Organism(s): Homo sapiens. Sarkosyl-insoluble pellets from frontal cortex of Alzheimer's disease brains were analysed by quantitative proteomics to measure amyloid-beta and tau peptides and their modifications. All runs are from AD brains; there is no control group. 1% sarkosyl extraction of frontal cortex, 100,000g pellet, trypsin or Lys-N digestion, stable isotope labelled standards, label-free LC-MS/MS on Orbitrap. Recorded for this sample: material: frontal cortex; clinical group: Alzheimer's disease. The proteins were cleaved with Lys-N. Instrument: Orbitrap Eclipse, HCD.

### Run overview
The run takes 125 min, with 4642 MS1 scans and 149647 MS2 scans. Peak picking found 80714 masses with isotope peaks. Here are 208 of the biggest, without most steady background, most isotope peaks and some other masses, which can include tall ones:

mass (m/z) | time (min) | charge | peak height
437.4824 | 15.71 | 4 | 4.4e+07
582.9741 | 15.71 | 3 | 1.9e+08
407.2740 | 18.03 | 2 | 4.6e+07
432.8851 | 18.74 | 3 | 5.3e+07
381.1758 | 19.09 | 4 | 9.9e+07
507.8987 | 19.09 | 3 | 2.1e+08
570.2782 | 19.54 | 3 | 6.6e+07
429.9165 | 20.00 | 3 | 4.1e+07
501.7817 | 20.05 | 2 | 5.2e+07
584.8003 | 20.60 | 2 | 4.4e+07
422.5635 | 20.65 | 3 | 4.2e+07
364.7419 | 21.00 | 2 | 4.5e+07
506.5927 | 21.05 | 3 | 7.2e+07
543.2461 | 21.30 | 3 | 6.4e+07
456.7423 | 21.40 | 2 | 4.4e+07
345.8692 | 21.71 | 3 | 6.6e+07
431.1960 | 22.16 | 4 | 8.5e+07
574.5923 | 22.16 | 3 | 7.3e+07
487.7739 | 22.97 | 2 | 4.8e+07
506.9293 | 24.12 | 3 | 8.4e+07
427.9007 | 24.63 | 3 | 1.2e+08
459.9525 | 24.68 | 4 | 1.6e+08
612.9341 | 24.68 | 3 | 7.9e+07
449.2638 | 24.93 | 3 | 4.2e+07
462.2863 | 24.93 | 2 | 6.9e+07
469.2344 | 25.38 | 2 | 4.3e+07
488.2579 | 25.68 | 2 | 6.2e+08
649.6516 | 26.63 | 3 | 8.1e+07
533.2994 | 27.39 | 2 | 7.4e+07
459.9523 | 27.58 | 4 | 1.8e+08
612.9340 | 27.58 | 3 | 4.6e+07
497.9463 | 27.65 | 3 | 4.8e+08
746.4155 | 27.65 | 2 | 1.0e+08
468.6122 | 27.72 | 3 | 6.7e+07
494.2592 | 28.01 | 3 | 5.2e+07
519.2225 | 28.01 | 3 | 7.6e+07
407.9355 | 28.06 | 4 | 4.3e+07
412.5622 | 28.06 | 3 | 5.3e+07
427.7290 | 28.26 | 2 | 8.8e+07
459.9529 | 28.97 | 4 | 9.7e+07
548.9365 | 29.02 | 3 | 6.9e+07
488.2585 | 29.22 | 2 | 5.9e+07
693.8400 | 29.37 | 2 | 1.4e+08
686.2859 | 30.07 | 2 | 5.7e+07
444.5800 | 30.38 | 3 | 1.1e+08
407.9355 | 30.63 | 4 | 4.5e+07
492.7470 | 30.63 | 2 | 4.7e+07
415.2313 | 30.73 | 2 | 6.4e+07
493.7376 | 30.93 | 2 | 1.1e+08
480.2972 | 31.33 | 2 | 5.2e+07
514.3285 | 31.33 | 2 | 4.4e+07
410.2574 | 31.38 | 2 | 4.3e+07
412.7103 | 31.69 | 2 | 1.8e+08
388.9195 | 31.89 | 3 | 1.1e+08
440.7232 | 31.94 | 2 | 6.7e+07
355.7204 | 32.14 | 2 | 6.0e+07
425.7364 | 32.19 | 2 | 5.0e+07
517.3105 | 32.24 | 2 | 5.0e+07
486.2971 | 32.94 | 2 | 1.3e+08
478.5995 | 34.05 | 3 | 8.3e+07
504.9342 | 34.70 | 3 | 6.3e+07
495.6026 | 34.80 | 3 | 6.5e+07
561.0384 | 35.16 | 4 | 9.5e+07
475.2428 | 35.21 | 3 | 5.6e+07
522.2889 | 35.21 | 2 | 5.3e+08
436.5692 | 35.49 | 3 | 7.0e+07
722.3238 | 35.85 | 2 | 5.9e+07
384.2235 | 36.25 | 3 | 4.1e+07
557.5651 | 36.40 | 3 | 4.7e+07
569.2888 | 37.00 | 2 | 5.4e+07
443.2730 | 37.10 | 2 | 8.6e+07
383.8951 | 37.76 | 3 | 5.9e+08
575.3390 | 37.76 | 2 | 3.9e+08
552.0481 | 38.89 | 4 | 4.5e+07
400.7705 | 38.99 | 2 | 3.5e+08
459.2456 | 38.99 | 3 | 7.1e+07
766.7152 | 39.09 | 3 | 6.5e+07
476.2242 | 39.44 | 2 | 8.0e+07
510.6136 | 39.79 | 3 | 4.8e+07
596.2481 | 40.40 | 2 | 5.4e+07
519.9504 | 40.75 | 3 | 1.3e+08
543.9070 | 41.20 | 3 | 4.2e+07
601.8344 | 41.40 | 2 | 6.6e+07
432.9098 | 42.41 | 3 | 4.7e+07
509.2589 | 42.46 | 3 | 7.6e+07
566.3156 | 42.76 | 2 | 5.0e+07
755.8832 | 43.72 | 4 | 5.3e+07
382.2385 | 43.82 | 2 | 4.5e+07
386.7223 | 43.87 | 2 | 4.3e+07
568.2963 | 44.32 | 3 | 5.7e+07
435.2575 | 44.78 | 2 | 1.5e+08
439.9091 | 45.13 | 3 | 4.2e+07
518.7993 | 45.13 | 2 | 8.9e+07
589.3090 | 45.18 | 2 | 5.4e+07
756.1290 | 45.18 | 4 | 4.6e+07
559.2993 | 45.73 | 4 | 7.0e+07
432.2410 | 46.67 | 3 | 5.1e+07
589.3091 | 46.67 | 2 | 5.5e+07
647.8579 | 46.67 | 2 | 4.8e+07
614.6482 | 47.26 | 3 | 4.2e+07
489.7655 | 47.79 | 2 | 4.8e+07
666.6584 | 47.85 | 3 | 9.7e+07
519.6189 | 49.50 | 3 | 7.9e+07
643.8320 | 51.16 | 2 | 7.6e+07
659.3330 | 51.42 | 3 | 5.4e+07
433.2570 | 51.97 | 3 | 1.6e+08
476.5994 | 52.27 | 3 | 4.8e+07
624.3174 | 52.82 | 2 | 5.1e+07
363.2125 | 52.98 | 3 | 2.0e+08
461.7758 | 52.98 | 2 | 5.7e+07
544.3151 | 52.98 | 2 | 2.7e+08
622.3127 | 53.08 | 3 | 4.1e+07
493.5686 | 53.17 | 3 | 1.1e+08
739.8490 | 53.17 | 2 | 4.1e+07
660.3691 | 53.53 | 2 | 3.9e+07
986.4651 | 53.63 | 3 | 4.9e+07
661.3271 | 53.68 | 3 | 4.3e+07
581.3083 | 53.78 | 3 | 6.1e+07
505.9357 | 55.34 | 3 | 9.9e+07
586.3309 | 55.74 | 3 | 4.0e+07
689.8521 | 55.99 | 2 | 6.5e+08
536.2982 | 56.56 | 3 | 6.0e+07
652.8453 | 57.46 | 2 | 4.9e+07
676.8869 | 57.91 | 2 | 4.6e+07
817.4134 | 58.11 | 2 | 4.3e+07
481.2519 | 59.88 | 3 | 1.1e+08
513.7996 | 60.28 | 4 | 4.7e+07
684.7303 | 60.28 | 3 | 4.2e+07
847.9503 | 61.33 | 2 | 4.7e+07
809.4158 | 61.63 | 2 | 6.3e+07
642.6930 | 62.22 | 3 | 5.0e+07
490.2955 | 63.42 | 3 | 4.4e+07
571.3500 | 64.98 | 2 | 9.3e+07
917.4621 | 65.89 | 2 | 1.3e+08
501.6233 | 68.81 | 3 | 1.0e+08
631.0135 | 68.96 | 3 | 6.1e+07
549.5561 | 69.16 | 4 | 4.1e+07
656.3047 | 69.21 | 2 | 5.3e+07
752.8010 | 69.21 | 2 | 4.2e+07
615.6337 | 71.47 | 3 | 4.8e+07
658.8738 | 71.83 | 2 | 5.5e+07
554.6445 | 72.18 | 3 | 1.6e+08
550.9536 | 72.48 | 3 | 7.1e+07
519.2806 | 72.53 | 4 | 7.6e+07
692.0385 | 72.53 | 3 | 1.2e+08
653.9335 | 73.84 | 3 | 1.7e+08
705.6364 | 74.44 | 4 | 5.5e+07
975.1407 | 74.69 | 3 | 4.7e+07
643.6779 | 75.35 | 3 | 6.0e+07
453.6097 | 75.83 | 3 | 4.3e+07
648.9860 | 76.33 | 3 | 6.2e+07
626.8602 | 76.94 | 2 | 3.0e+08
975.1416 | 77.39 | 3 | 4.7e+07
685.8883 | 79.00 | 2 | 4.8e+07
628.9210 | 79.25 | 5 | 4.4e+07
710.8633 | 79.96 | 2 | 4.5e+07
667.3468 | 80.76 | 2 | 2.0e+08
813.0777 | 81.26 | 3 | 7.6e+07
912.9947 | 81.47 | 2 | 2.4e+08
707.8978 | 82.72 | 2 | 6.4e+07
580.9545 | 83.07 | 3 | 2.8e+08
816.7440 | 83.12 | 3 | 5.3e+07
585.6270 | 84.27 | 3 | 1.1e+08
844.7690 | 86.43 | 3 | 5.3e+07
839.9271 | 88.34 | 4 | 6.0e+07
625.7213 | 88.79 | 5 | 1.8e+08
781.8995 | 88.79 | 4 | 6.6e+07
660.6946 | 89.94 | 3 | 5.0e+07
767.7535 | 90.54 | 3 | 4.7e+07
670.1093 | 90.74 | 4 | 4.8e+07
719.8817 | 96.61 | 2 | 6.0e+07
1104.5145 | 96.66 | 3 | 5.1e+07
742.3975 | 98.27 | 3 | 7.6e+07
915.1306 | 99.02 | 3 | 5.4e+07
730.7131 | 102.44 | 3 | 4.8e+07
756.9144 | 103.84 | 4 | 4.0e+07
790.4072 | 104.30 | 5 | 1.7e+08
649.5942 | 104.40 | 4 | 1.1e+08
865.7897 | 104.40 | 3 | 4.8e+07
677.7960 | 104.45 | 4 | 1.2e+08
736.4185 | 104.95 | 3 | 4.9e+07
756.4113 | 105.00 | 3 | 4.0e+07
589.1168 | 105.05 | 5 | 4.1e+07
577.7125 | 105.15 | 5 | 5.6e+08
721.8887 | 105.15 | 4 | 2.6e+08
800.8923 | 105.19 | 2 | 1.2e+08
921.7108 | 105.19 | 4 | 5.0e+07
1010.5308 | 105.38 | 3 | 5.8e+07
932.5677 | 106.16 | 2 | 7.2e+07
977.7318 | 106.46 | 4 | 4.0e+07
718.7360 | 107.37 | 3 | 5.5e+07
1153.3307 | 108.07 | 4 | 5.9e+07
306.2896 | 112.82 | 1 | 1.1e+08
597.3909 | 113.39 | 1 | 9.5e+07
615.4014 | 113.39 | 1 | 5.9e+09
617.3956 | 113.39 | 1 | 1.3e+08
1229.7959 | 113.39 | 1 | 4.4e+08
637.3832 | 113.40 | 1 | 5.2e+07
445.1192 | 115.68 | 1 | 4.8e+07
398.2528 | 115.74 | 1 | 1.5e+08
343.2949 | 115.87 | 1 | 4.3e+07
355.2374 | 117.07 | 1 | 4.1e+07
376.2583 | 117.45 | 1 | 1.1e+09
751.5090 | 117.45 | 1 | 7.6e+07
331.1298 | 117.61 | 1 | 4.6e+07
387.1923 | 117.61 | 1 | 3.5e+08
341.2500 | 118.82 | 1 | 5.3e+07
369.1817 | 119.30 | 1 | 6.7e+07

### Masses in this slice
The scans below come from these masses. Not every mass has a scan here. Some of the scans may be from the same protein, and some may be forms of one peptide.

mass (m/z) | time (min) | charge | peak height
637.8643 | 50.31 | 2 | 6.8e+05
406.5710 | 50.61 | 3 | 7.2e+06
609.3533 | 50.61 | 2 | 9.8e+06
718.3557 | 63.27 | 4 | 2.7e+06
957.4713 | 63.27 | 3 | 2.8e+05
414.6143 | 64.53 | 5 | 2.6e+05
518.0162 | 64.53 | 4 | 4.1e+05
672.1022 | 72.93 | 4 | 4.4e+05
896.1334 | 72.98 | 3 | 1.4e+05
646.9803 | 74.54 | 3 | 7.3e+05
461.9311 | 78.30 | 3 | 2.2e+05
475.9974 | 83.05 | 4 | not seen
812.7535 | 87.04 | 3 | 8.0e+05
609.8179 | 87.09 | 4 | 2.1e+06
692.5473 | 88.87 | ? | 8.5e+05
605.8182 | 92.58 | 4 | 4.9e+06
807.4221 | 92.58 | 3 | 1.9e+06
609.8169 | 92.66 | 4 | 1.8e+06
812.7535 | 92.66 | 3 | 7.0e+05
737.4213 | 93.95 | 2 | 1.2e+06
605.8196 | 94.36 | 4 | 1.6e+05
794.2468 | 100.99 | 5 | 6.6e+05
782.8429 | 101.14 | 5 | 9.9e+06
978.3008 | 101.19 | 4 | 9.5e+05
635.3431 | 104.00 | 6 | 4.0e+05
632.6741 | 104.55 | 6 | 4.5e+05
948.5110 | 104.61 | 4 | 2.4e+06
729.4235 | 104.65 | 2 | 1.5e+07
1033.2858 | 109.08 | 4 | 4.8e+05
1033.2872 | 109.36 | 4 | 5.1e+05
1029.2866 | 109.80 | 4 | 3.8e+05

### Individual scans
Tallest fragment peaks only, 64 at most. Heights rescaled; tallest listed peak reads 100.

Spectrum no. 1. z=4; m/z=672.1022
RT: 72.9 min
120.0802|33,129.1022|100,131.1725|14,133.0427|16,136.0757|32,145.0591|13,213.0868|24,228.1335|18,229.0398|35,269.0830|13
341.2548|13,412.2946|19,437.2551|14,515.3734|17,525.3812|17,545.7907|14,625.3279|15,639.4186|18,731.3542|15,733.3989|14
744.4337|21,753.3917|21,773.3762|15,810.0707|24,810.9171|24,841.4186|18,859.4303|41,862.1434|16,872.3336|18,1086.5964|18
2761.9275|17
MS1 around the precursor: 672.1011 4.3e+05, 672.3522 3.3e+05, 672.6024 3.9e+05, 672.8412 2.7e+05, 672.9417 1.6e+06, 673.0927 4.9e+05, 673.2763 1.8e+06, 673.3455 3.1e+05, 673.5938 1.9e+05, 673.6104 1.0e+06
Candidate: KVIAINVDDPDAANYNDINDVKRL [90%]
Annotated peaks: 515.37: y4; 744.43: y6; 1086.60: y9; 625.33: y10++; 753.39: y13++; 810.92: y14++; 859.43: y15++; 341.25: b3; 412.29: b4; 525.38: b5; 639.42: b6; 136.08: immonium Y

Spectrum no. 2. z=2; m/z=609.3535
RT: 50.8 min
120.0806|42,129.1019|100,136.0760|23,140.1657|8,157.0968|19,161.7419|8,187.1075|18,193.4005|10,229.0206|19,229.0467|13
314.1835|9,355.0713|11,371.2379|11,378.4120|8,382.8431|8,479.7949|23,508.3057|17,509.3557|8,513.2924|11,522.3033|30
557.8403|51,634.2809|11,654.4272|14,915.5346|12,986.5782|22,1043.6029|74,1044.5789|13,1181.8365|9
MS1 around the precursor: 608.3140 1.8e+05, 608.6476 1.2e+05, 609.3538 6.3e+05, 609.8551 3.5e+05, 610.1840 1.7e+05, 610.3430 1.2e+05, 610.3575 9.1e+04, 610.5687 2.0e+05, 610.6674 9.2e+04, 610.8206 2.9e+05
Candidate: KGGKIGLFGGAGVG [90%]
Annotated peaks: 371.24: b4; 654.43: b7; 915.53: b10; 986.58: b11; 1043.60: b12; 522.30: b12++; 157.10: y2-H2O; 513.29: b12-H2O++; 120.08: immonium F

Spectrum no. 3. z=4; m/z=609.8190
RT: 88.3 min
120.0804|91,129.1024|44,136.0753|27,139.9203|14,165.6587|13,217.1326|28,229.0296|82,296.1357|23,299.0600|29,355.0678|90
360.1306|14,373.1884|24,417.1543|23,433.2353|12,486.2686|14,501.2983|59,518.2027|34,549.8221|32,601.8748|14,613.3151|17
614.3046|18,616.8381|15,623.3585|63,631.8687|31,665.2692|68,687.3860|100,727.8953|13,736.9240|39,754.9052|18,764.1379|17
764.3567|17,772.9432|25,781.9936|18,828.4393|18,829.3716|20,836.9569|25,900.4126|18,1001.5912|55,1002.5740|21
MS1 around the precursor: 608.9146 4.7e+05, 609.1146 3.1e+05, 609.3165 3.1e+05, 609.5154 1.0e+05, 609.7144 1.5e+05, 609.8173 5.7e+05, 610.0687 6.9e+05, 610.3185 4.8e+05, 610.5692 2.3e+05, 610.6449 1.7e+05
Candidate: KIQRFLSQPFQVAEVFTGHM[Oxidation]G [99%]
Annotated peaks: 360.13: y3; 417.15: y4; 518.20: y5; 665.27: y6; 1001.59: b8; 501.30: b8++; 549.82: b9++; 623.36: b10++; 687.39: b11++; 736.92: b12++; 836.96: b14++; 296.14: y3-CH4SO; 828.44: b14-NH3++; 373.19: int(QPF); 120.08: immonium F

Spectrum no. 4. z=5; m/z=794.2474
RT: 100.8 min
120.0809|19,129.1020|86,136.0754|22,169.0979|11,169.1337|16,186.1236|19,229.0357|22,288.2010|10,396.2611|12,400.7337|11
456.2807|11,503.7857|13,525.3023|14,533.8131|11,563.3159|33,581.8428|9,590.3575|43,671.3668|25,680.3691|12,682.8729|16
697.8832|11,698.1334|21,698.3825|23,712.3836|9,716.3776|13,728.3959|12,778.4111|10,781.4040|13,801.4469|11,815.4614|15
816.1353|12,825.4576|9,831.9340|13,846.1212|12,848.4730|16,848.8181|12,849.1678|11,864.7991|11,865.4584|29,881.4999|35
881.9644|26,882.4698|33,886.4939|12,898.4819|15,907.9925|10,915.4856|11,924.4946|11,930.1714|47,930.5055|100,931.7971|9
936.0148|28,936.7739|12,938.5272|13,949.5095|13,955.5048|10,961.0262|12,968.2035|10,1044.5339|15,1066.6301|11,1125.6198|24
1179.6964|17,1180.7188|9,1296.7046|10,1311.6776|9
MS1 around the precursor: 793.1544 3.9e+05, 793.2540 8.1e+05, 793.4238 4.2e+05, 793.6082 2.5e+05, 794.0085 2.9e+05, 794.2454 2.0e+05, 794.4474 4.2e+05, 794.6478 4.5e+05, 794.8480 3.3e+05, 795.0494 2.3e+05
Candidate: no reliable match

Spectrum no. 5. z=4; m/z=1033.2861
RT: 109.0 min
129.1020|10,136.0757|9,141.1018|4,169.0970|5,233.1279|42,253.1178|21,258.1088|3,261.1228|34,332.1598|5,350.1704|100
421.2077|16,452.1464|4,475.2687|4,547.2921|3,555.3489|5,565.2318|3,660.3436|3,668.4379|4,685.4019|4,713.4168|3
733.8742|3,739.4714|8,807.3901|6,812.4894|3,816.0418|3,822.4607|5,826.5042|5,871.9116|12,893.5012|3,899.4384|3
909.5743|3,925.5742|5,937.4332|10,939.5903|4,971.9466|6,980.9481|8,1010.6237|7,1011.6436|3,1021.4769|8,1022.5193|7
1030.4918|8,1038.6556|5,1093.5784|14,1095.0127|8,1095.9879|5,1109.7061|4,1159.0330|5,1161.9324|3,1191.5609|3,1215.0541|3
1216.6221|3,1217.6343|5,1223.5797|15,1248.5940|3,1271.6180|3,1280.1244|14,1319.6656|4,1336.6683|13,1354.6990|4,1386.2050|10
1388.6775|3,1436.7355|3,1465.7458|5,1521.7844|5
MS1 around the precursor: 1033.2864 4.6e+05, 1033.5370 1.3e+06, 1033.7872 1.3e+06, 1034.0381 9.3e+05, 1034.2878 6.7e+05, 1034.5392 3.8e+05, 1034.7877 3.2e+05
Candidate: KQFAPIHAEAPEFM[Oxidation]EMSVEQEILVTGIKVVDLLAPYA [98%]
Annotated peaks: 253.12: y2; 350.17: y3; 421.21: y4; 475.27: b4; 685.40: b6; 822.46: b7; 893.50: b8; 1093.58: b10; 547.29: b10++; 1319.67: b12; 660.34: b12++; 733.87: b13++; 807.39: b14++; 871.91: b15++; 937.43: b16++; 980.95: b17++; 1030.49: b18++; 1095.01: b19++; 1159.03: b20++; 816.04: b21+++; 332.16: y3-H2O; 971.95: b17-H2O++; 1021.48: b18-H2O++; 141.10: int(AP-CO); 169.10: int(AP); 233.13: int(PY-CO); 258.11: int(EQ); 261.12: int(PY); 136.08: immonium Y

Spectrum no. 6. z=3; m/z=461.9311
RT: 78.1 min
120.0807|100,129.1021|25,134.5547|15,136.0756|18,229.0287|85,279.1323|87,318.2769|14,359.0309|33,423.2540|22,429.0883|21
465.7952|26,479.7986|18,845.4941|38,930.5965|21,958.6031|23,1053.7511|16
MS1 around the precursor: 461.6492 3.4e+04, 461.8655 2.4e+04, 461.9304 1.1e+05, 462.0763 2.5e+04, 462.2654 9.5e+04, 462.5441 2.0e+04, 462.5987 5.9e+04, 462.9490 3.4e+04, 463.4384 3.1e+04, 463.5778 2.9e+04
Candidate: KLRYVANLFPY [65%] / KLRYVANIFPY [25%]
These differ only by I and L, which have the same mass.
Annotated peaks, assuming the first: 279.13: y2; 845.49: b7; 423.25: b7++; 479.80: b8++; 120.08: immonium F; 136.08: immonium Y

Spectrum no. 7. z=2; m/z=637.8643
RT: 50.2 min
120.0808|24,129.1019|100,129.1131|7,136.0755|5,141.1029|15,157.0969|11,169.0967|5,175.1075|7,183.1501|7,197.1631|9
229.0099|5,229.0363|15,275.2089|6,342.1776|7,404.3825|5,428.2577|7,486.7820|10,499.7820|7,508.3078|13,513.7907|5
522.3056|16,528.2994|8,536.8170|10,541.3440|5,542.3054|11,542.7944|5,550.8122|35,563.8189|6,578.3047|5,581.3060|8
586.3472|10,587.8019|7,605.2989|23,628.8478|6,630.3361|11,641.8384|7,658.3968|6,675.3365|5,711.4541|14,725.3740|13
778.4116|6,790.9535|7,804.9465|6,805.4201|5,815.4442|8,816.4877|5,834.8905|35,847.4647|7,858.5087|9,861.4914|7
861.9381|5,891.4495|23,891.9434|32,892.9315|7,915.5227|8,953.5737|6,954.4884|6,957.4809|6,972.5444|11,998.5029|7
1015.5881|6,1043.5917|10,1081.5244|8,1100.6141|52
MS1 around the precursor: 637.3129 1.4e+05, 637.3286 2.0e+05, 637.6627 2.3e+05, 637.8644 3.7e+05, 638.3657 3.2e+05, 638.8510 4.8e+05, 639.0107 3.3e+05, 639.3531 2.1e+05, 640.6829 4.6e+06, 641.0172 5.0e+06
Relative to scan 2, this peptide measures about 57.02 Da heavier. Moved by the same mass: that scan's b4 to 428.26, b7 to 711.45, b10 to 972.54, b11 to 1043.59, b12 to 1100.61.
Candidate: KGGK[Carbamidomethyl]IGLFGGAGVG [70%] / none of these [30%]
Annotated peaks: 175.11: y2; 847.46: y10; 428.26: b4; 541.34: b5; 711.45: b7; 858.51: b8; 972.54: b10; 486.78: b10++; 1043.59: b11; 522.31: b11++; 1100.61: b12; 550.81: b12++; 157.10: y2-H2O; 169.10: b2-NH3; 513.79: b11-NH3++; 542.31: b12-NH3++; 628.85: p-H2O++; 120.08: immonium F

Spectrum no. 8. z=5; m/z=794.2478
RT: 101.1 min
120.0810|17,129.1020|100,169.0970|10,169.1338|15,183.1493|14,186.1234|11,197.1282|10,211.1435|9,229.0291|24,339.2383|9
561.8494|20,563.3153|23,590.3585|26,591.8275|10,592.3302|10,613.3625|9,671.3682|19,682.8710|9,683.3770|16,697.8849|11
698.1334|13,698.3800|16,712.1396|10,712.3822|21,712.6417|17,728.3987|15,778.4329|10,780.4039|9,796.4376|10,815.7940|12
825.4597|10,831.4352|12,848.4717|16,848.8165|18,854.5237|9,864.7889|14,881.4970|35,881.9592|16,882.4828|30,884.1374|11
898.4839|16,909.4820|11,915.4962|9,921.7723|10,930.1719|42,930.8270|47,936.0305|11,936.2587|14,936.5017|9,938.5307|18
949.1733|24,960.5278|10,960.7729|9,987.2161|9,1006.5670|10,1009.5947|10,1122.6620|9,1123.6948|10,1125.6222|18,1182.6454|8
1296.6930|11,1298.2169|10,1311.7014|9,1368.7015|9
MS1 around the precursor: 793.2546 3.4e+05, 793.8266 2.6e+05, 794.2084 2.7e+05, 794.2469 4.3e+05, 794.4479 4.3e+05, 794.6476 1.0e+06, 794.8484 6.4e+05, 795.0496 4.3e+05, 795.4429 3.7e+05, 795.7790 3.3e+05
Candidate: KVLDSGAPIKIPVGPETLGRIMNVIGE[Carbamidomethyl]PIDERGPIKT [25%] / none of these [75%]
Annotated peaks: 915.50: y8; 1125.62: y10; 563.32: y10++; 1311.70: y11; 1368.70: y12; 1296.69: y23++; 864.79: y23+++; 949.17: y26+++; 671.37: b7; 881.50: b9; 1009.59: b10; 561.85: b11++; 211.14: b2-NH3; 1006.57: b20-NH3++; 339.24: int(PIK)

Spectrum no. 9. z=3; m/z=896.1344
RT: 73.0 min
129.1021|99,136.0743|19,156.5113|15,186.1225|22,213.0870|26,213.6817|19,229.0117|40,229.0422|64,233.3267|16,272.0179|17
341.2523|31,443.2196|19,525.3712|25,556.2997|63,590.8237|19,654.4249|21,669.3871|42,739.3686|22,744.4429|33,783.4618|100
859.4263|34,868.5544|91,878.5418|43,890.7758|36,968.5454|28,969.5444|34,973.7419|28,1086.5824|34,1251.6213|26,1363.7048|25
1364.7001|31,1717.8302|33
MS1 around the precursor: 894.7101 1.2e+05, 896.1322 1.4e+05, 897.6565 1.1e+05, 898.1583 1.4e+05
Candidate: KVIAINVDDPDAANYNDINDVKRL picked at isotope +1 [90%]
Annotated peaks: 744.44: y6; 1086.58: y9; 1363.70: y11; 1717.83: y15; 859.43: y15++; 341.25: b3; 525.37: b5; 968.55: b9; 590.82: b11++; 136.07: immonium Y; 969.54: b9 isotope; 1364.70: y11 isotope

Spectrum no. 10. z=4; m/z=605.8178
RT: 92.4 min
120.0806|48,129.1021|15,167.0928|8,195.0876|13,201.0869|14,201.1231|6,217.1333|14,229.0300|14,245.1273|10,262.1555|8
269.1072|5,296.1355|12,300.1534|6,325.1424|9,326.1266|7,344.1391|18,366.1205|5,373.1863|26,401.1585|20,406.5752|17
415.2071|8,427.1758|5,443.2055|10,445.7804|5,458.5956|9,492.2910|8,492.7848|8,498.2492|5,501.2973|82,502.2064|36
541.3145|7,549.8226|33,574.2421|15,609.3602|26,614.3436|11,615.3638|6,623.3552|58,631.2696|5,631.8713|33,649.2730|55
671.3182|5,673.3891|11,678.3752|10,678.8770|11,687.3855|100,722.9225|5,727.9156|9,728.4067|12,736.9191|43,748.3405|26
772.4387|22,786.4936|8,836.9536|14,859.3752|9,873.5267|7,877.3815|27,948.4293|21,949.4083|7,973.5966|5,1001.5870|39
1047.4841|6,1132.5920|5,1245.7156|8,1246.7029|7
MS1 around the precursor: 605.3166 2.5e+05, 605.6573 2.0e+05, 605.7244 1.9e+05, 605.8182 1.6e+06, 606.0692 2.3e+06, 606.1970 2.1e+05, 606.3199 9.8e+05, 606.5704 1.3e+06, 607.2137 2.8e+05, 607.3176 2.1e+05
Against scan 3, this peptide measures about 16.00 Da lighter. Recurring here: scan 3's b8, b8++, b9++, b10++, b11++, b12++ and b14++. Moved by the same mass: that scan's y4 to 401.16, y5 to 502.21, y6 to 649.27.
Candidate: KIQRFLSQPFQVAEVFTGHMG [99%]
Annotated peaks: 344.14: y3; 401.16: y4; 201.09: y4++; 502.21: y5; 649.27: y6; 325.14: y6++; 748.34: y7; 877.38: y8; 948.43: y9; 1047.48: y10; 786.49: b6; 873.53: b7; 1001.59: b8; 501.30: b8++; 549.82: b9++; 1245.72: b10; 623.36: b10++; 687.39: b11++; 458.60: b11+++; 736.92: b12++; 772.44: b13++; 836.95: b14++; 326.13: y3-H2O; 631.27: y6-H2O; 859.38: y8-H2O; 492.29: b8-H2O++; 492.78: b8-NH3++; 541.31: b9-NH3++; 614.34: b10-H2O++; 678.38: b11-H2O++; 678.88: b11-NH3++; 727.92: b12-H2O++; 728.41: b12-NH3++; 973.60: a8; 167.09: int(GH-CO); 195.09: int(GH); 201.12: int(LS); 217.13: int(PF-CO); 245.13: int(PF); 269.11: int(HM); 296.14: int(TGH); 300.15: int(VAE); 373.19: int(QPF); 427.18: int(TGHM); 443.21: int(FTGH); 120.08: immonium F

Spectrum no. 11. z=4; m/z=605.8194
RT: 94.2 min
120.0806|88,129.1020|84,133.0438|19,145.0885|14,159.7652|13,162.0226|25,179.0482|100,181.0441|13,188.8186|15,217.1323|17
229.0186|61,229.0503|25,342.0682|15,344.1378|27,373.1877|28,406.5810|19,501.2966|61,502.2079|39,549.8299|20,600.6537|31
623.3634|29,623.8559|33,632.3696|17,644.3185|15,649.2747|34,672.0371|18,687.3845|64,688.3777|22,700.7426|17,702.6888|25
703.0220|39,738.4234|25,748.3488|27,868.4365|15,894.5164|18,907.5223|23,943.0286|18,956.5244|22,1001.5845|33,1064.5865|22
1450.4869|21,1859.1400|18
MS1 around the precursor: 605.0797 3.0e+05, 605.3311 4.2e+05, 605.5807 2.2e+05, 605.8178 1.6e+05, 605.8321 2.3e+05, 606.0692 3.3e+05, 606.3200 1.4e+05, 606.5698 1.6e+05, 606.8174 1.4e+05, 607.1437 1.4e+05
The same precursor as scan 10, but 2 min later. Shared peaks include that scan's b8++, b9++, b10++, b11++, y3, y5, y6 and y7.
Candidate: KIQRFLSQPFQVAEVFTGHMG [90%]
Annotated peaks: 344.14: y3; 502.21: y5; 649.27: y6; 748.35: y7; 1001.58: b8; 501.30: b8++; 549.83: b9++; 623.36: b10++; 687.38: b11++; 373.19: int(QPF); 120.08: immonium F

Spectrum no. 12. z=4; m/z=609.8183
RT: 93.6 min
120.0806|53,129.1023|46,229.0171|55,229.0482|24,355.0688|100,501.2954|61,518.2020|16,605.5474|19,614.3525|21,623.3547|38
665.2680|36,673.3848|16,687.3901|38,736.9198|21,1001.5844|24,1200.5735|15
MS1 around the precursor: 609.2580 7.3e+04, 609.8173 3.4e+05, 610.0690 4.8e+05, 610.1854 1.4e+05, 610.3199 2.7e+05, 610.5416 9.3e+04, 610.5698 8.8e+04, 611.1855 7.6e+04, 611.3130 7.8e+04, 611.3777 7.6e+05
The same precursor as scan 3, but 5 min later. Recurring here: scan 3's b8, b8++, b10++, b11++, b12++, y5 and y6.
Candidate: KIQRFLSQPFQVAEVFTGHM[Oxidation]G [90%]
Annotated peaks: 518.20: y5; 665.27: y6; 1001.58: b8; 501.30: b8++; 623.35: b10++; 687.39: b11++; 736.92: b12++; 614.35: b10-H2O++; 120.08: immonium F

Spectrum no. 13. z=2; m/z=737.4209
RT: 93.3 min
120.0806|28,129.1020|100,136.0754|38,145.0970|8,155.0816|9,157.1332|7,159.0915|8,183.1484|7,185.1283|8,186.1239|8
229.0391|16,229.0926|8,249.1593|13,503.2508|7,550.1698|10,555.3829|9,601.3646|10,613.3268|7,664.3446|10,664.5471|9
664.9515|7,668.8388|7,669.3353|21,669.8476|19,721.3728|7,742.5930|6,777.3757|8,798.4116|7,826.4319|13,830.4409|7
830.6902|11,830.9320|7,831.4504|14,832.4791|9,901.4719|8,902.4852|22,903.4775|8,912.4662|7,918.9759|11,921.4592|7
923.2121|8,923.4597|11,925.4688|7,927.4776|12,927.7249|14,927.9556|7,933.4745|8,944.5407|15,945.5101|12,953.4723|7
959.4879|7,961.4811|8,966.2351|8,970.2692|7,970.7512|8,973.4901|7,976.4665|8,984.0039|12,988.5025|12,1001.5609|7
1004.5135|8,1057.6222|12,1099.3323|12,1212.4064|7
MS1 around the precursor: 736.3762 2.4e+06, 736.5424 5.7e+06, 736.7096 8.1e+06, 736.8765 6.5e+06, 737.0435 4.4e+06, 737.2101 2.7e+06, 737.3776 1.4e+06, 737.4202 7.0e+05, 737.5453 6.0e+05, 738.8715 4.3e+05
Candidate: KTVLIM[Oxidation]ELINNVA [90%]
Annotated peaks: 555.38: b5; 831.45: b7; 944.54: b8; 1057.62: b9

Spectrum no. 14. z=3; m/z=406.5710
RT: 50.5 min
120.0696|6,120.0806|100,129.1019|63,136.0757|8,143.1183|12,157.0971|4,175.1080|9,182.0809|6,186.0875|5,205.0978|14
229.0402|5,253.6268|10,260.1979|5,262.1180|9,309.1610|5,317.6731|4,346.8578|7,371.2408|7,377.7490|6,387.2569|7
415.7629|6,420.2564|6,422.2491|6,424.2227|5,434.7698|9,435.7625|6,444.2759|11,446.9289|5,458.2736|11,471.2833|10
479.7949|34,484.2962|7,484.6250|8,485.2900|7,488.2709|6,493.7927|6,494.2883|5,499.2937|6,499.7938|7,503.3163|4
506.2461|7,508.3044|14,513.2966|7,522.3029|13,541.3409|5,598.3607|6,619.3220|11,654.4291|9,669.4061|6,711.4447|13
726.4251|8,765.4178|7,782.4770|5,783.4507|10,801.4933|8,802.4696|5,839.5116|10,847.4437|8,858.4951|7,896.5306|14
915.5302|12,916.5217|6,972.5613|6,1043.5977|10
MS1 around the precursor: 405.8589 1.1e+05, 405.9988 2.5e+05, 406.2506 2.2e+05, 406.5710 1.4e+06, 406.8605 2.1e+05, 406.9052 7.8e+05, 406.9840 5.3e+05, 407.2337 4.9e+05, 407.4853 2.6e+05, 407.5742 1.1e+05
The same neutral mass as scan 2, at another charge and at about the same time. The peaks in common include scan 2's b4, b7, b10, b12 and b12++.
Candidate: KGGKIGLFGGAGVG [99%]
Annotated peaks: 175.11: y2; 371.24: b4; 541.34: b6; 654.43: b7; 801.49: b8; 915.53: b10; 458.27: b10++; 493.79: b11++; 1043.60: b12; 522.30: b12++; 157.10: y2-H2O; 513.30: b12-H2O++; 186.09: int(GGA); 262.12: int(FGG); 120.08: immonium F

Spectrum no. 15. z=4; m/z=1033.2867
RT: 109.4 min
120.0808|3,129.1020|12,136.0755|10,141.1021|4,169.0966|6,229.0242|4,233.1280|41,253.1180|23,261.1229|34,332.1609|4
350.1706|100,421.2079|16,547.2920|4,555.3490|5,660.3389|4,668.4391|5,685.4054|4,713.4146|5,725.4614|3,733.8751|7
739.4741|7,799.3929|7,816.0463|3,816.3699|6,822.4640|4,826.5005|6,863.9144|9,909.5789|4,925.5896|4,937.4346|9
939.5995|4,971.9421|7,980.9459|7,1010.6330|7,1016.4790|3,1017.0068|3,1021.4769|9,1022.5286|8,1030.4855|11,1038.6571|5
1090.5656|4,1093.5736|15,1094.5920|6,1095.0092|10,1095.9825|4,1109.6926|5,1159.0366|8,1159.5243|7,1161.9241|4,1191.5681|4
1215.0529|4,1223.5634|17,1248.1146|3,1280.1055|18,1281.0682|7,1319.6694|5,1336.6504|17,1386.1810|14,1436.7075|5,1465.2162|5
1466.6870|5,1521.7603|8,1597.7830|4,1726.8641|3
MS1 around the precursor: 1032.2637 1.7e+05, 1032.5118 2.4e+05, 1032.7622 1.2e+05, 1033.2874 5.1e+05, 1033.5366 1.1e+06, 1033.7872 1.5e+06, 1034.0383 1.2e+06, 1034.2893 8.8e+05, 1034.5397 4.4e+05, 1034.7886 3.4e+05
Same precursor as scan 5 and at about the same time. A modification may sit on another residue here, which would move the fragments between the two sites. Shared peaks include scan 5's b17++, b18++, b19++, b20++, b21+++, y2, y3 and y4.
Candidate: KQFAPIHAEAPEFMEM[Oxidation]SVEQEILVTGIKVVDLLAPYA [99%]
Annotated peaks: 253.12: y2; 350.17: y3; 421.21: y4; 685.41: b6; 822.46: b7; 1022.53: b9; 1093.57: b10; 547.29: b10++; 1319.67: b12; 660.34: b12++; 733.88: b13++; 1597.78: b14; 799.39: b14++; 863.91: b15++; 937.43: b16++; 980.95: b17++; 1030.49: b18++; 1095.01: b19++; 1159.04: b20++; 1223.56: b21++; 816.05: b21+++; 1280.11: b22++; 1336.65: b23++; 1386.18: b24++; 1436.71: b25++; 1465.22: b26++; 1521.76: b27++; 1090.57: b29+++; 1161.92: b31+++; 332.16: y3-H2O; 120.08: b2-H2O++; 971.94: b17-H2O++; 1021.48: b18-H2O++; 1215.05: b21-NH3++; 141.10: int(AP-CO); 169.10: int(AP); 233.13: int(PY-CO); 261.12: int(PY); 136.08: immonium Y

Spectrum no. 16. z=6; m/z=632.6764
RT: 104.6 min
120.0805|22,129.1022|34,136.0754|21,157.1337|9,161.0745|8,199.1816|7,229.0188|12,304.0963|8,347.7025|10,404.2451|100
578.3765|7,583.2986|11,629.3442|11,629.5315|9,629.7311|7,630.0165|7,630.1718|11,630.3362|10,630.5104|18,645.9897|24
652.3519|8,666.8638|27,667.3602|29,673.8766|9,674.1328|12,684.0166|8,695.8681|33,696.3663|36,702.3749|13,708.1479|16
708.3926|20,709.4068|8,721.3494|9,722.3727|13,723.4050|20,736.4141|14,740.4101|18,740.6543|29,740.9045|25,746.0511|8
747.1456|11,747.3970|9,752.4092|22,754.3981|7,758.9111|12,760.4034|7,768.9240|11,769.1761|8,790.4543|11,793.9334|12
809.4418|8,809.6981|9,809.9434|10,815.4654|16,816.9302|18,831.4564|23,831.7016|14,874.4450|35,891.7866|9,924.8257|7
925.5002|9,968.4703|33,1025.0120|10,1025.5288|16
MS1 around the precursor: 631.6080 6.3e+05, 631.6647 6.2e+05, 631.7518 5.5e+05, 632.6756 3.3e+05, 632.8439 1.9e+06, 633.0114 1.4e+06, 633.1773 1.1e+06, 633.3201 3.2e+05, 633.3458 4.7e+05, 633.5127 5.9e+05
Candidate: KILQDYKSLQDIIAILGMDELSEEDKLTVSRAR [90%]
Annotated peaks: 652.35: y11++; 695.87: y12++; 752.41: y13++; 816.93: y14++; 874.45: y15++; 583.30: y15+++; 968.47: y17++; 645.99: y17+++; 1025.01: y18++; 666.86: b11++; 723.41: b12++; 815.47: b14++; 304.10: int(GMD); 136.08: immonium Y; 667.36: b11++ isotope; 696.37: y12++ isotope

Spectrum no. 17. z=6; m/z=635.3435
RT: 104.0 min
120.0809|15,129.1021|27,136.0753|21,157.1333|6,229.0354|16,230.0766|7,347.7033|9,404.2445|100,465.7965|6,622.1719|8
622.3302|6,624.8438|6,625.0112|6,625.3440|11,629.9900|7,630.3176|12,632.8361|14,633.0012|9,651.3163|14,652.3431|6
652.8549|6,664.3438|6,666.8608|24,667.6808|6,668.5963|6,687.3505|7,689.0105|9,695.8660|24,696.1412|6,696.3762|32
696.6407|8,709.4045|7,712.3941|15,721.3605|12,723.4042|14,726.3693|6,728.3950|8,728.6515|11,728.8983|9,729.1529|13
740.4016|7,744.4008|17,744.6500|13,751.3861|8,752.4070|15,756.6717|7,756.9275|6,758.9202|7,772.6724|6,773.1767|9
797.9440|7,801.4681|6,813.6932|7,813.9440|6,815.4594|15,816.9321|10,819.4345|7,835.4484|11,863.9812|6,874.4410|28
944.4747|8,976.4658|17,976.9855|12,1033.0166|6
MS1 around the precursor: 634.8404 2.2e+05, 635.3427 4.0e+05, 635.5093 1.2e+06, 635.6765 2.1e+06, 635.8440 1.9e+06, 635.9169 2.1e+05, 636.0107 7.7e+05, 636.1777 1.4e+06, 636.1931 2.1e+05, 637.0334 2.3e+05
Relative to scan 16, this peptide measures about 16.00 Da heavier. Recurring here: that scan's b11++, b12++, b14++, y11++, y12++, y13++, y14++ and y15++. Shifted by that mass, divided by the ion's charge: that scan's y17++ to 976.47, y17+++ to 651.32, y18++ to 1033.02.
Candidate: KILQDYKSLQDIIAILGM[Oxidation]DELSEEDKLTVSRAR [90%]
Annotated peaks: 465.80: y8++; 652.34: y11++; 695.87: y12++; 752.41: y13++; 816.93: y14++; 874.44: y15++; 976.47: y17++; 651.32: y17+++; 1033.02: y18++; 689.01: y18+++; 666.86: b11++; 723.40: b12++; 815.46: b14++; 835.45: b22+++; 687.35: y12-NH3++; 944.47: y17-CH4SO++; 744.40: b6-NH3; 136.08: immonium Y

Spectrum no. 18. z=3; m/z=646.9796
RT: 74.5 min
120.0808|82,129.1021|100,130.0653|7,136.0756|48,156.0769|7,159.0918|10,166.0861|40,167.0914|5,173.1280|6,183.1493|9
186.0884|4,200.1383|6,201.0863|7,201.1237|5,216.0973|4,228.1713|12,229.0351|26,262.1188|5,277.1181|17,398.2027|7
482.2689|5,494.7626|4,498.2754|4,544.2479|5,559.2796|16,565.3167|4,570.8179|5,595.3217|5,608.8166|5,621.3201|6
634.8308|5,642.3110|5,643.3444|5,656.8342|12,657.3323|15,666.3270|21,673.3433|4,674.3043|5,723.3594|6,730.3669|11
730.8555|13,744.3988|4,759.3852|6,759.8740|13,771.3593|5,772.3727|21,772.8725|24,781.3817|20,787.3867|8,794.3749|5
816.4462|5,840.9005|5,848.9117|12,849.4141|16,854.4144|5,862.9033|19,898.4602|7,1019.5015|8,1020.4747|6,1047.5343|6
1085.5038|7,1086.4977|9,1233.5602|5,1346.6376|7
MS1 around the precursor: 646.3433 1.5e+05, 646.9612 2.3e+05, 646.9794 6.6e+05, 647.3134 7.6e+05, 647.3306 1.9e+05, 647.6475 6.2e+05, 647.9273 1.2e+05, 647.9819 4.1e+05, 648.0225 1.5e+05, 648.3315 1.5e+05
Candidate: KVPDGKPENEFAFNAEF [90%]
Annotated peaks: 166.09: y1; 228.17: b2; 621.32: b11++; 656.83: b12++; 730.37: b13++; 787.39: b14++; 277.12: y2-H2O; 398.20: int(PDGK); 120.08: immonium F; 167.09: y1 isotope; 657.33: b12++ isotope

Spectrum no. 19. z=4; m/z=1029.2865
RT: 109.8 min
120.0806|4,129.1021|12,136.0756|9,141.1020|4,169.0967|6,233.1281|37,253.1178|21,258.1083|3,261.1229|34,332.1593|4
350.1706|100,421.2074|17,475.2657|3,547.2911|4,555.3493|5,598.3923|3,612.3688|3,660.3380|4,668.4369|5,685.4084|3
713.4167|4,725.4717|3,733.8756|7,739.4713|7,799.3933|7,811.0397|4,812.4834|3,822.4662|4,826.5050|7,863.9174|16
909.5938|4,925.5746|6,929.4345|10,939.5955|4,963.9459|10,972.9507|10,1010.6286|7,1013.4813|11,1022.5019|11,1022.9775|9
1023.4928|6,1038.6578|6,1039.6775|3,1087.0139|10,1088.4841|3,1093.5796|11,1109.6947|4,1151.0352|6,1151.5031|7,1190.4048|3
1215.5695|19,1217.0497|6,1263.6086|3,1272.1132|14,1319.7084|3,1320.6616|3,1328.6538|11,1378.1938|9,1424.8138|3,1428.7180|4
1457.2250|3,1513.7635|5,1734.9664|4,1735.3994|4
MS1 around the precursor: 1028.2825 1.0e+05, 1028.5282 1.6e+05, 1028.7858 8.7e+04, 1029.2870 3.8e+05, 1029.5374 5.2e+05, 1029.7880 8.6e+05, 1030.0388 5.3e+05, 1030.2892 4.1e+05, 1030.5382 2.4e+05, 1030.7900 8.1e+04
Against scan 5, the neutral mass is about 16.00 Da lighter. Recurring here: that scan's b7, b10, b10++, b12++, b13++, y2, y3 and y4. Shifted by that mass, divided by the ion's charge: that scan's b14++ to 799.39, b15++ to 863.92, b16++ to 929.43, b17++ to 972.95, b18++ to 1022.50.
Candidate: KQFAPIHAEAPEFMEMSVEQEILVTGIKVVDLLAPYA [99%]
Annotated peaks: 253.12: y2; 350.17: y3; 421.21: y4; 475.27: b4; 685.41: b6; 822.47: b7; 1093.58: b10; 547.29: b10++; 660.34: b12++; 733.88: b13++; 799.39: b14++; 863.92: b15++; 929.43: b16++; 972.95: b17++; 1022.50: b18++; 1087.01: b19++; 1151.04: b20++; 1215.57: b21++; 1272.11: b22++; 1328.65: b23++; 1378.19: b24++; 1428.72: b25++; 1457.23: b26++; 1513.76: b27++; 332.16: y3-H2O; 120.08: b2-H2O++; 963.95: b17-H2O++; 1013.48: b18-H2O++; 1263.61: b22-NH3++; 141.10: int(AP-CO); 169.10: int(AP); 233.13: int(PY-CO); 258.11: int(EQ); 261.12: int(PY); 136.08: immonium Y

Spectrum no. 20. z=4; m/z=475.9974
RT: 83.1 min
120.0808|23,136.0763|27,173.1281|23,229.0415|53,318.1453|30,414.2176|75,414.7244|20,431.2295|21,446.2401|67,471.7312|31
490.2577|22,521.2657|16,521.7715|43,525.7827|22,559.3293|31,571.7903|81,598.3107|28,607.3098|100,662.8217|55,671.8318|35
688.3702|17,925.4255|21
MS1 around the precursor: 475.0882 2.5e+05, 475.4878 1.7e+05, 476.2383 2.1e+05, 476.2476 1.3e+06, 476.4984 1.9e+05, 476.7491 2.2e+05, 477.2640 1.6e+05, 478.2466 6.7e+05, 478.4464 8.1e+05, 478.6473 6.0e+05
Candidate: KPGYLEATVDWFRRY [99%]
Annotated peaks: 414.22: y5++; 471.73: y6++; 521.27: y7++; 571.79: y8++; 607.31: y9++; 671.83: y10++; 446.24: b4; 559.33: b5; 688.37: b6; 925.43: y6-NH3; 598.31: y9-H2O++; 662.82: y10-H2O++; 318.15: int(PGY); 431.23: int(PGYL); 490.26: int(WFR); 120.08: immonium F; 136.08: immonium Y

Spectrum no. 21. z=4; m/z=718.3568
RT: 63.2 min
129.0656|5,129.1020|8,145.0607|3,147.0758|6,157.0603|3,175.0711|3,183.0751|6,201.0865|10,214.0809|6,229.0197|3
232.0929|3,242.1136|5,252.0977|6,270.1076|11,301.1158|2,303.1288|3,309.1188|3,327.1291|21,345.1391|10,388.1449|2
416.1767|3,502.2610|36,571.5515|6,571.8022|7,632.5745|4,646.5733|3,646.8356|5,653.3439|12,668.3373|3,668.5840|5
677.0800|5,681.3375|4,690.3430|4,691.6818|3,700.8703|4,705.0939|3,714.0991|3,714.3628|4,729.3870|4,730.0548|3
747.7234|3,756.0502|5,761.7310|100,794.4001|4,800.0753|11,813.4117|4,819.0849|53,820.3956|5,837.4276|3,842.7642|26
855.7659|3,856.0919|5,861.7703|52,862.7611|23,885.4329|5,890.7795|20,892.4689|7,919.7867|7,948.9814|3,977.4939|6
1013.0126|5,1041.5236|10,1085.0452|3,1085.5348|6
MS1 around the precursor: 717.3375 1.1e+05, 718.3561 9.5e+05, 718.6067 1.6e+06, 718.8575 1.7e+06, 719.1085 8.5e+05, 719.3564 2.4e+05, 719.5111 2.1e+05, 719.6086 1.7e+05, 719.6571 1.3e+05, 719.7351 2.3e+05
Candidate: [Acetyl]-ASSGAGDPLDSKRGEAPFAQRIDPTRE [98%]
Annotated peaks: 502.26: y4; 700.87: y12++; 653.34: y17+++; 691.68: y18+++; 729.39: y19+++; 761.73: y20+++; 800.08: y21+++; 819.08: y22+++; 842.76: y23+++; 861.77: y24+++; 646.57: y24++++; 890.78: y25+++; 668.34: y25++++; 919.79: y26+++; 201.09: b2; 345.14: b4; 416.18: b5; 714.36: b21+++; 1085.05: y19-NH3++; 183.08: b2-H2O; 270.11: b3-H2O; 327.13: b4-H2O; 714.10: p-NH3++++; 129.07: int(GA); 145.06: int(SG); 147.08: int(SS-CO); 157.06: int(SS-H2O); 175.07: int(SS); 214.08: int(SSG-H2O); 232.09: int(SSG); 301.12: int(GAGD); 303.13: int(SSGA); 668.58: y25++++ isotope

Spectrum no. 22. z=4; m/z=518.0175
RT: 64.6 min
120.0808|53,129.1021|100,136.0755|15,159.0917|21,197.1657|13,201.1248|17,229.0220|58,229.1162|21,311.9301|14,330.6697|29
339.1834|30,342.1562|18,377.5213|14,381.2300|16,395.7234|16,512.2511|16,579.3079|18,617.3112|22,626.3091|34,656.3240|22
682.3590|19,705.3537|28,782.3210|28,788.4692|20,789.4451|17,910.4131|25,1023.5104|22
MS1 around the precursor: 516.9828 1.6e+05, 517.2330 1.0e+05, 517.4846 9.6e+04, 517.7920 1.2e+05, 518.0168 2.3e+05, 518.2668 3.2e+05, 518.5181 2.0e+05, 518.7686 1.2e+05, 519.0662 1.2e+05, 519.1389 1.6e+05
Candidate: KDKDFAIDIIKSTHDHW [90%]
Annotated peaks: 342.16: y2; 782.32: y6; 910.41: y7; 1023.51: y8; 512.25: y8++; 626.31: y10++; 705.35: b6; 617.31: y10-H2O++; 120.08: immonium F; 159.09: immonium W

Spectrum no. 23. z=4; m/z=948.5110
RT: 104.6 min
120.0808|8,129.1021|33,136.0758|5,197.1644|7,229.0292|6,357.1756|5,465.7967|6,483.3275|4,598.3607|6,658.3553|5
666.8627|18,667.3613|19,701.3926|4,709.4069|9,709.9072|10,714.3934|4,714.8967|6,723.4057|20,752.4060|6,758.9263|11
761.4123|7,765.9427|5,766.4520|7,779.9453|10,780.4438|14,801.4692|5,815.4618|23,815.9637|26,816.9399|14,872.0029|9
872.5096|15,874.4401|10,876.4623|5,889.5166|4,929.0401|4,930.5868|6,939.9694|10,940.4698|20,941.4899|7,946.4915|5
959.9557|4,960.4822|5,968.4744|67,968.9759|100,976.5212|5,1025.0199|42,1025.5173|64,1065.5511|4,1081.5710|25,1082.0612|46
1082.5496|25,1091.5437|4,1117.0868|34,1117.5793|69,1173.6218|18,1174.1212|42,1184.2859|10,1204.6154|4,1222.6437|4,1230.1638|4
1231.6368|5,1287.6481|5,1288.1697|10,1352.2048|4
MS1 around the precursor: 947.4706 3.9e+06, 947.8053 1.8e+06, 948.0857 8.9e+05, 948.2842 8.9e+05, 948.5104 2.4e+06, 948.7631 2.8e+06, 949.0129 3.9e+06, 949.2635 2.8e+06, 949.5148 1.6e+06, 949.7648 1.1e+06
The same neutral mass as scan 16, in a different charge state and at about the same time. Shared peaks include that scan's b11++, b12++, b14++, y13++, y14++, y15++, y17++ and y18++.
Candidate: KILQDYKSLQDIIAILGMDELSEEDKLTVSRAR [90%]
Annotated peaks: 930.59: y8; 465.80: y8++; 752.41: y13++; 816.94: y14++; 874.44: y15++; 939.97: y16++; 968.47: y17++; 1025.02: y18++; 1081.57: y19++; 1117.09: y20++; 1173.62: y21++; 1230.16: y22++; 483.33: b4; 598.36: b5; 761.41: b6; 889.52: b7; 666.86: b11++; 723.41: b12++; 779.95: b13++; 815.46: b14++; 872.00: b15++; 959.96: y17-NH3++; 658.36: b11-NH3++; 714.39: b12-H2O++; 714.90: b12-NH3++; 357.18: int(LQD); 136.08: immonium Y; 667.36: b11++ isotope; 780.44: b13++ isotope; 815.96: b14++ isotope; 872.51: b15++ isotope; 940.47: y16++ isotope; 968.98: y17++ isotope; 1025.52: y18++ isotope; 1117.58: y20++ isotope; 1174.12: y21++ isotope

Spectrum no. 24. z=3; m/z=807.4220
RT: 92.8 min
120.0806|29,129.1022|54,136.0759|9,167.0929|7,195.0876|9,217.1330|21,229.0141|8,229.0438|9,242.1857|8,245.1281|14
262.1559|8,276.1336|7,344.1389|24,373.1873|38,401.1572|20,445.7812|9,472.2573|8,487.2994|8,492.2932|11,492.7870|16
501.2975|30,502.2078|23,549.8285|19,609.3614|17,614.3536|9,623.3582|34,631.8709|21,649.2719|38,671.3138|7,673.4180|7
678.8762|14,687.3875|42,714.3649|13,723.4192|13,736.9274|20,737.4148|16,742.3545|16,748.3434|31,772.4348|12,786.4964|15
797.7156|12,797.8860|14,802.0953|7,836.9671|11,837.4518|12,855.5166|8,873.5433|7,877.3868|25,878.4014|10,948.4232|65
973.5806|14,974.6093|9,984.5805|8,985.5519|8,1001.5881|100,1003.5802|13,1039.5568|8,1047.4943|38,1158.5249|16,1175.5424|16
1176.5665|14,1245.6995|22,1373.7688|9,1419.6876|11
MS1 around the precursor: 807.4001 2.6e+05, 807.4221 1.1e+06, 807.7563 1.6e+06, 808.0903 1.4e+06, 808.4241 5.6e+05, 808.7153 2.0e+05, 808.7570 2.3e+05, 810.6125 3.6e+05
The same neutral mass as scan 10, at another charge and at about the same time. The peaks in common include that scan's y3, y4, y5, y6, y7, y8, y9 and y10.
Candidate: KIQRFLSQPFQVAEVFTGHMG [99%]
Annotated peaks: 344.14: y3; 401.16: y4; 502.21: y5; 649.27: y6; 748.34: y7; 877.39: y8; 948.42: y9; 1047.49: y10; 1175.54: y11; 1419.69: y13; 242.19: b2; 673.42: b5; 786.50: b6; 1001.59: b8; 501.30: b8++; 549.83: b9++; 1245.70: b10; 623.36: b10++; 1373.77: b11; 687.39: b11++; 736.93: b12++; 772.43: b13++; 836.97: b14++; 1158.52: y11-NH3; 855.52: b7-H2O; 492.29: b8-H2O++; 492.79: b8-NH3++; 614.35: b10-H2O++; 678.88: b11-NH3++; 167.09: int(GH-CO); 195.09: int(GH); 217.13: int(PF-CO); 245.13: int(PF); 276.13: int(FQ); 373.19: int(QPF); 472.26: int(PFQV); 120.08: immonium F

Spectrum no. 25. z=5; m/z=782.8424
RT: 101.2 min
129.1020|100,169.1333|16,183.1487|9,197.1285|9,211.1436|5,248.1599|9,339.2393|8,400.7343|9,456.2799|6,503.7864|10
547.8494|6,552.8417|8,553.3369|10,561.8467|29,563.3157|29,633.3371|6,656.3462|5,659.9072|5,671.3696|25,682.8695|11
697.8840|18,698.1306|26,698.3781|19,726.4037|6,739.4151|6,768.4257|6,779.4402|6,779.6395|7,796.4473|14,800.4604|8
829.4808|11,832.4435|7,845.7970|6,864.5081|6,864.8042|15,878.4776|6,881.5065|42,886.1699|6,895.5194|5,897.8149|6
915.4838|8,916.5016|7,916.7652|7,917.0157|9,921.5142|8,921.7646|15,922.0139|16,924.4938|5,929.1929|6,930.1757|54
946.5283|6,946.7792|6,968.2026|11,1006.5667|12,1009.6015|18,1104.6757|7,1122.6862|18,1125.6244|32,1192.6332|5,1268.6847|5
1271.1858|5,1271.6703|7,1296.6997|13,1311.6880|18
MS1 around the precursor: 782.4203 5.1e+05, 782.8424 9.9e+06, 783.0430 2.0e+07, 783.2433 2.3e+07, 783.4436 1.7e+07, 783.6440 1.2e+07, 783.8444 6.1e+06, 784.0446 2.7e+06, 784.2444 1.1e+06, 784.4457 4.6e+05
Candidate: KVLDSGAPIKIPVGPETLGRIMNVIGEPIDERGPIKT [90%]
Annotated peaks: 248.16: y2; 800.46: y7; 400.73: y7++; 915.48: y8; 1125.62: y10; 563.32: y10++; 1311.69: y12; 656.35: y12++; 845.80: y23+++; 1296.70: y24++; 864.80: y24+++; 897.81: y25+++; 930.18: y26+++; 456.28: b4; 671.37: b7; 768.43: b8; 881.51: b9; 1009.60: b10; 1122.69: b11; 561.85: b11++; 659.91: b13++; 796.45: b23+++; 829.48: b24+++; 886.17: b26+++; 929.19: b27+++; 211.14: b2-NH3; 1104.68: b11-H2O; 552.84: b11-H2O++; 553.34: b11-NH3++; 1006.57: b20-NH3++; 779.44: p-NH3^5; 169.13: int(PV-CO); 197.13: int(PV); 339.24: int(PIK); 779.64: p-NH3^5 isotope

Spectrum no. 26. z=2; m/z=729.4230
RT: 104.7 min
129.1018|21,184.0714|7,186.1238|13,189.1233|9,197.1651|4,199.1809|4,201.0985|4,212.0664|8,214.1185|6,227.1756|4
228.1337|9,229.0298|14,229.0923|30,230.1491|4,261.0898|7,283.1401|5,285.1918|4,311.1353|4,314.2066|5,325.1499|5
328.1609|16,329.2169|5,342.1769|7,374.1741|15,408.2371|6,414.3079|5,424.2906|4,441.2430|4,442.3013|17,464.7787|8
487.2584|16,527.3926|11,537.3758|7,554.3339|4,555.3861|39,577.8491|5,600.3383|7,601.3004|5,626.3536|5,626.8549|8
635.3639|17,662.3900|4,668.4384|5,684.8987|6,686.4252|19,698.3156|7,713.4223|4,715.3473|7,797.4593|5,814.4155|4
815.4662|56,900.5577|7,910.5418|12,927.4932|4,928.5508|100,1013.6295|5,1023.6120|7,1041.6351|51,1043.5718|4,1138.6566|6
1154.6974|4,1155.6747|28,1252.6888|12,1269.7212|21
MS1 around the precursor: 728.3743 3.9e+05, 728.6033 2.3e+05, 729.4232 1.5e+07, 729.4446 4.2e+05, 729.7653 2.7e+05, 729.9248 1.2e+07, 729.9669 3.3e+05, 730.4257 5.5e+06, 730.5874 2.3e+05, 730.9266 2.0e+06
Against scan 13, this peptide measures about 16.00 Da lighter. Recurring here: scan 13's b5. Moved by the same mass: scan 13's b7 to 815.47, b8 to 928.55, b9 to 1041.64.
Candidate: KTVLIMELINNVA [99%]
Annotated peaks: 189.12: y2; 230.15: b2; 329.22: b3; 442.30: b4; 555.39: b5; 686.43: b6; 815.47: b7; 408.24: b7++; 928.55: b8; 464.78: b8++; 1041.64: b9; 1155.67: b10; 1269.72: b11; 635.36: b11++; 684.90: b12++; 626.35: y6-NH3; 424.29: b4-H2O; 537.38: b5-H2O; 797.46: b7-H2O; 910.54: b8-H2O; 1138.66: b10-NH3; 1252.69: b11-NH3; 626.85: b11-NH3++; 414.31: a4; 527.39: a5; 900.56: a8; 186.12: int(NV-CO); 199.18: int(LI-CO); 201.10: int(NN-CO); 214.12: int(NV); 227.18: int(LI); 228.13: int(IN); 229.09: int(NN); 261.09: int(ME); 314.21: int(TVL); 328.16: int(NNV); 342.18: int(INN); 374.17: int(IME); 441.24: int(INNV); 487.26: int(LIME)

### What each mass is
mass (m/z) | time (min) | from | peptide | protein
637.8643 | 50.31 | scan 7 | KGGK[Carbamidomethyl]IGLFGGAGVG (uncertain) | ATP5F1B, if the peptide is right
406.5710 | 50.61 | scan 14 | KGGKIGLFGGAGVG | ATP5F1B
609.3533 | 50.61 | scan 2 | KGGKIGLFGGAGVG | ATP5F1B
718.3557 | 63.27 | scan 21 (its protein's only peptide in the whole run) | [Acetyl]-ASSGAGDPLDSKRGEAPFAQRIDPTRE | COA3 (rests on one peptide)
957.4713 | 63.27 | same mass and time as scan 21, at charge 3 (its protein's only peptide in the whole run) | [Acetyl]-ASSGAGDPLDSKRGEAPFAQRIDPTRE | COA3 (rests on one peptide)
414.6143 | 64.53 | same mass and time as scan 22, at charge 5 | KDKDFAIDIIKSTHDHW | PPA1
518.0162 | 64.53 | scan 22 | KDKDFAIDIIKSTHDHW | PPA1
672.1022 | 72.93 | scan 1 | KVIAINVDDPDAANYNDINDVKRL | PPA1
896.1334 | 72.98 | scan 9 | KVIAINVDDPDAANYNDINDVKRL picked at isotope +1 | PPA1
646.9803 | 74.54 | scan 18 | KVPDGKPENEFAFNAEF | PPA1
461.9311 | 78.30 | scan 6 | KLRYVANLFPY (I or L uncertain) | PPA1 (or a close relative)
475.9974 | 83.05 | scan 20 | KPGYLEATVDWFRRY | PPA1
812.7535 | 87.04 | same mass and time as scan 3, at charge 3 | KIQRFLSQPFQVAEVFTGHM[Oxidation]G | ATP5F1B
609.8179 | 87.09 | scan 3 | KIQRFLSQPFQVAEVFTGHM[Oxidation]G | ATP5F1B
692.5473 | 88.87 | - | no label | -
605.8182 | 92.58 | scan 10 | KIQRFLSQPFQVAEVFTGHMG | ATP5F1B
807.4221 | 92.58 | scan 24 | KIQRFLSQPFQVAEVFTGHMG | ATP5F1B
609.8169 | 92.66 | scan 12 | KIQRFLSQPFQVAEVFTGHM[Oxidation]G | ATP5F1B
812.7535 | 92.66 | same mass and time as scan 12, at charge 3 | KIQRFLSQPFQVAEVFTGHM[Oxidation]G | ATP5F1B
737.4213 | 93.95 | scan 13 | KTVLIM[Oxidation]ELINNVA | ATP5F1B
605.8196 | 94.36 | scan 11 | KIQRFLSQPFQVAEVFTGHMG | ATP5F1B
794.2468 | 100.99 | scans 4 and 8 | KVLDSGAPIKIPVGPETLGRIMNVIGE[Carbamidomethyl]PIDERGPIKT (only a guess) | ATP5F1B, if the peptide is right
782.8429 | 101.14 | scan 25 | KVLDSGAPIKIPVGPETLGRIMNVIGEPIDERGPIKT | ATP5F1B
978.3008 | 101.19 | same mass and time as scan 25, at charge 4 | KVLDSGAPIKIPVGPETLGRIMNVIGEPIDERGPIKT | ATP5F1B
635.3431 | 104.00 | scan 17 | KILQDYKSLQDIIAILGM[Oxidation]DELSEEDKLTVSRAR | ATP5F1B
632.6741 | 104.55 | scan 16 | KILQDYKSLQDIIAILGMDELSEEDKLTVSRAR | ATP5F1B
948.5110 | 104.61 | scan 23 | KILQDYKSLQDIIAILGMDELSEEDKLTVSRAR | ATP5F1B
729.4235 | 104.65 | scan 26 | KTVLIMELINNVA | ATP5F1B
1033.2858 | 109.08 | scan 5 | KQFAPIHAEAPEFM[Oxidation]EMSVEQEILVTGIKVVDLLAPYA | ATP5F1B
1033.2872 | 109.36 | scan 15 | KQFAPIHAEAPEFMEM[Oxidation]SVEQEILVTGIKVVDLLAPYA | ATP5F1B
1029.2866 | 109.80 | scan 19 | KQFAPIHAEAPEFMEMSVEQEILVTGIKVVDLLAPYA | ATP5F1B

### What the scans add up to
- Scans 1, 6, 9, 18, 20 and 22: 5 peptides of Inorganic pyrophosphatase (PPA1, Q15181). These scans cover residues 77-87 and 155-227 of its 289 residues. 1 of the peptides could also come from a close relative.
- Scans 2, 3, 5, 10, 11, 12, 13, 14, 15, 16, 17, 19, 23, 24, 25 and 26: 6 peptides of ATP synthase F(1) complex subunit beta, mitochondrial (ATP5F1B, P06576). These scans cover residues 124-224 and 426-479 of its 529 residues. Scans 7 and 8 may belong here too.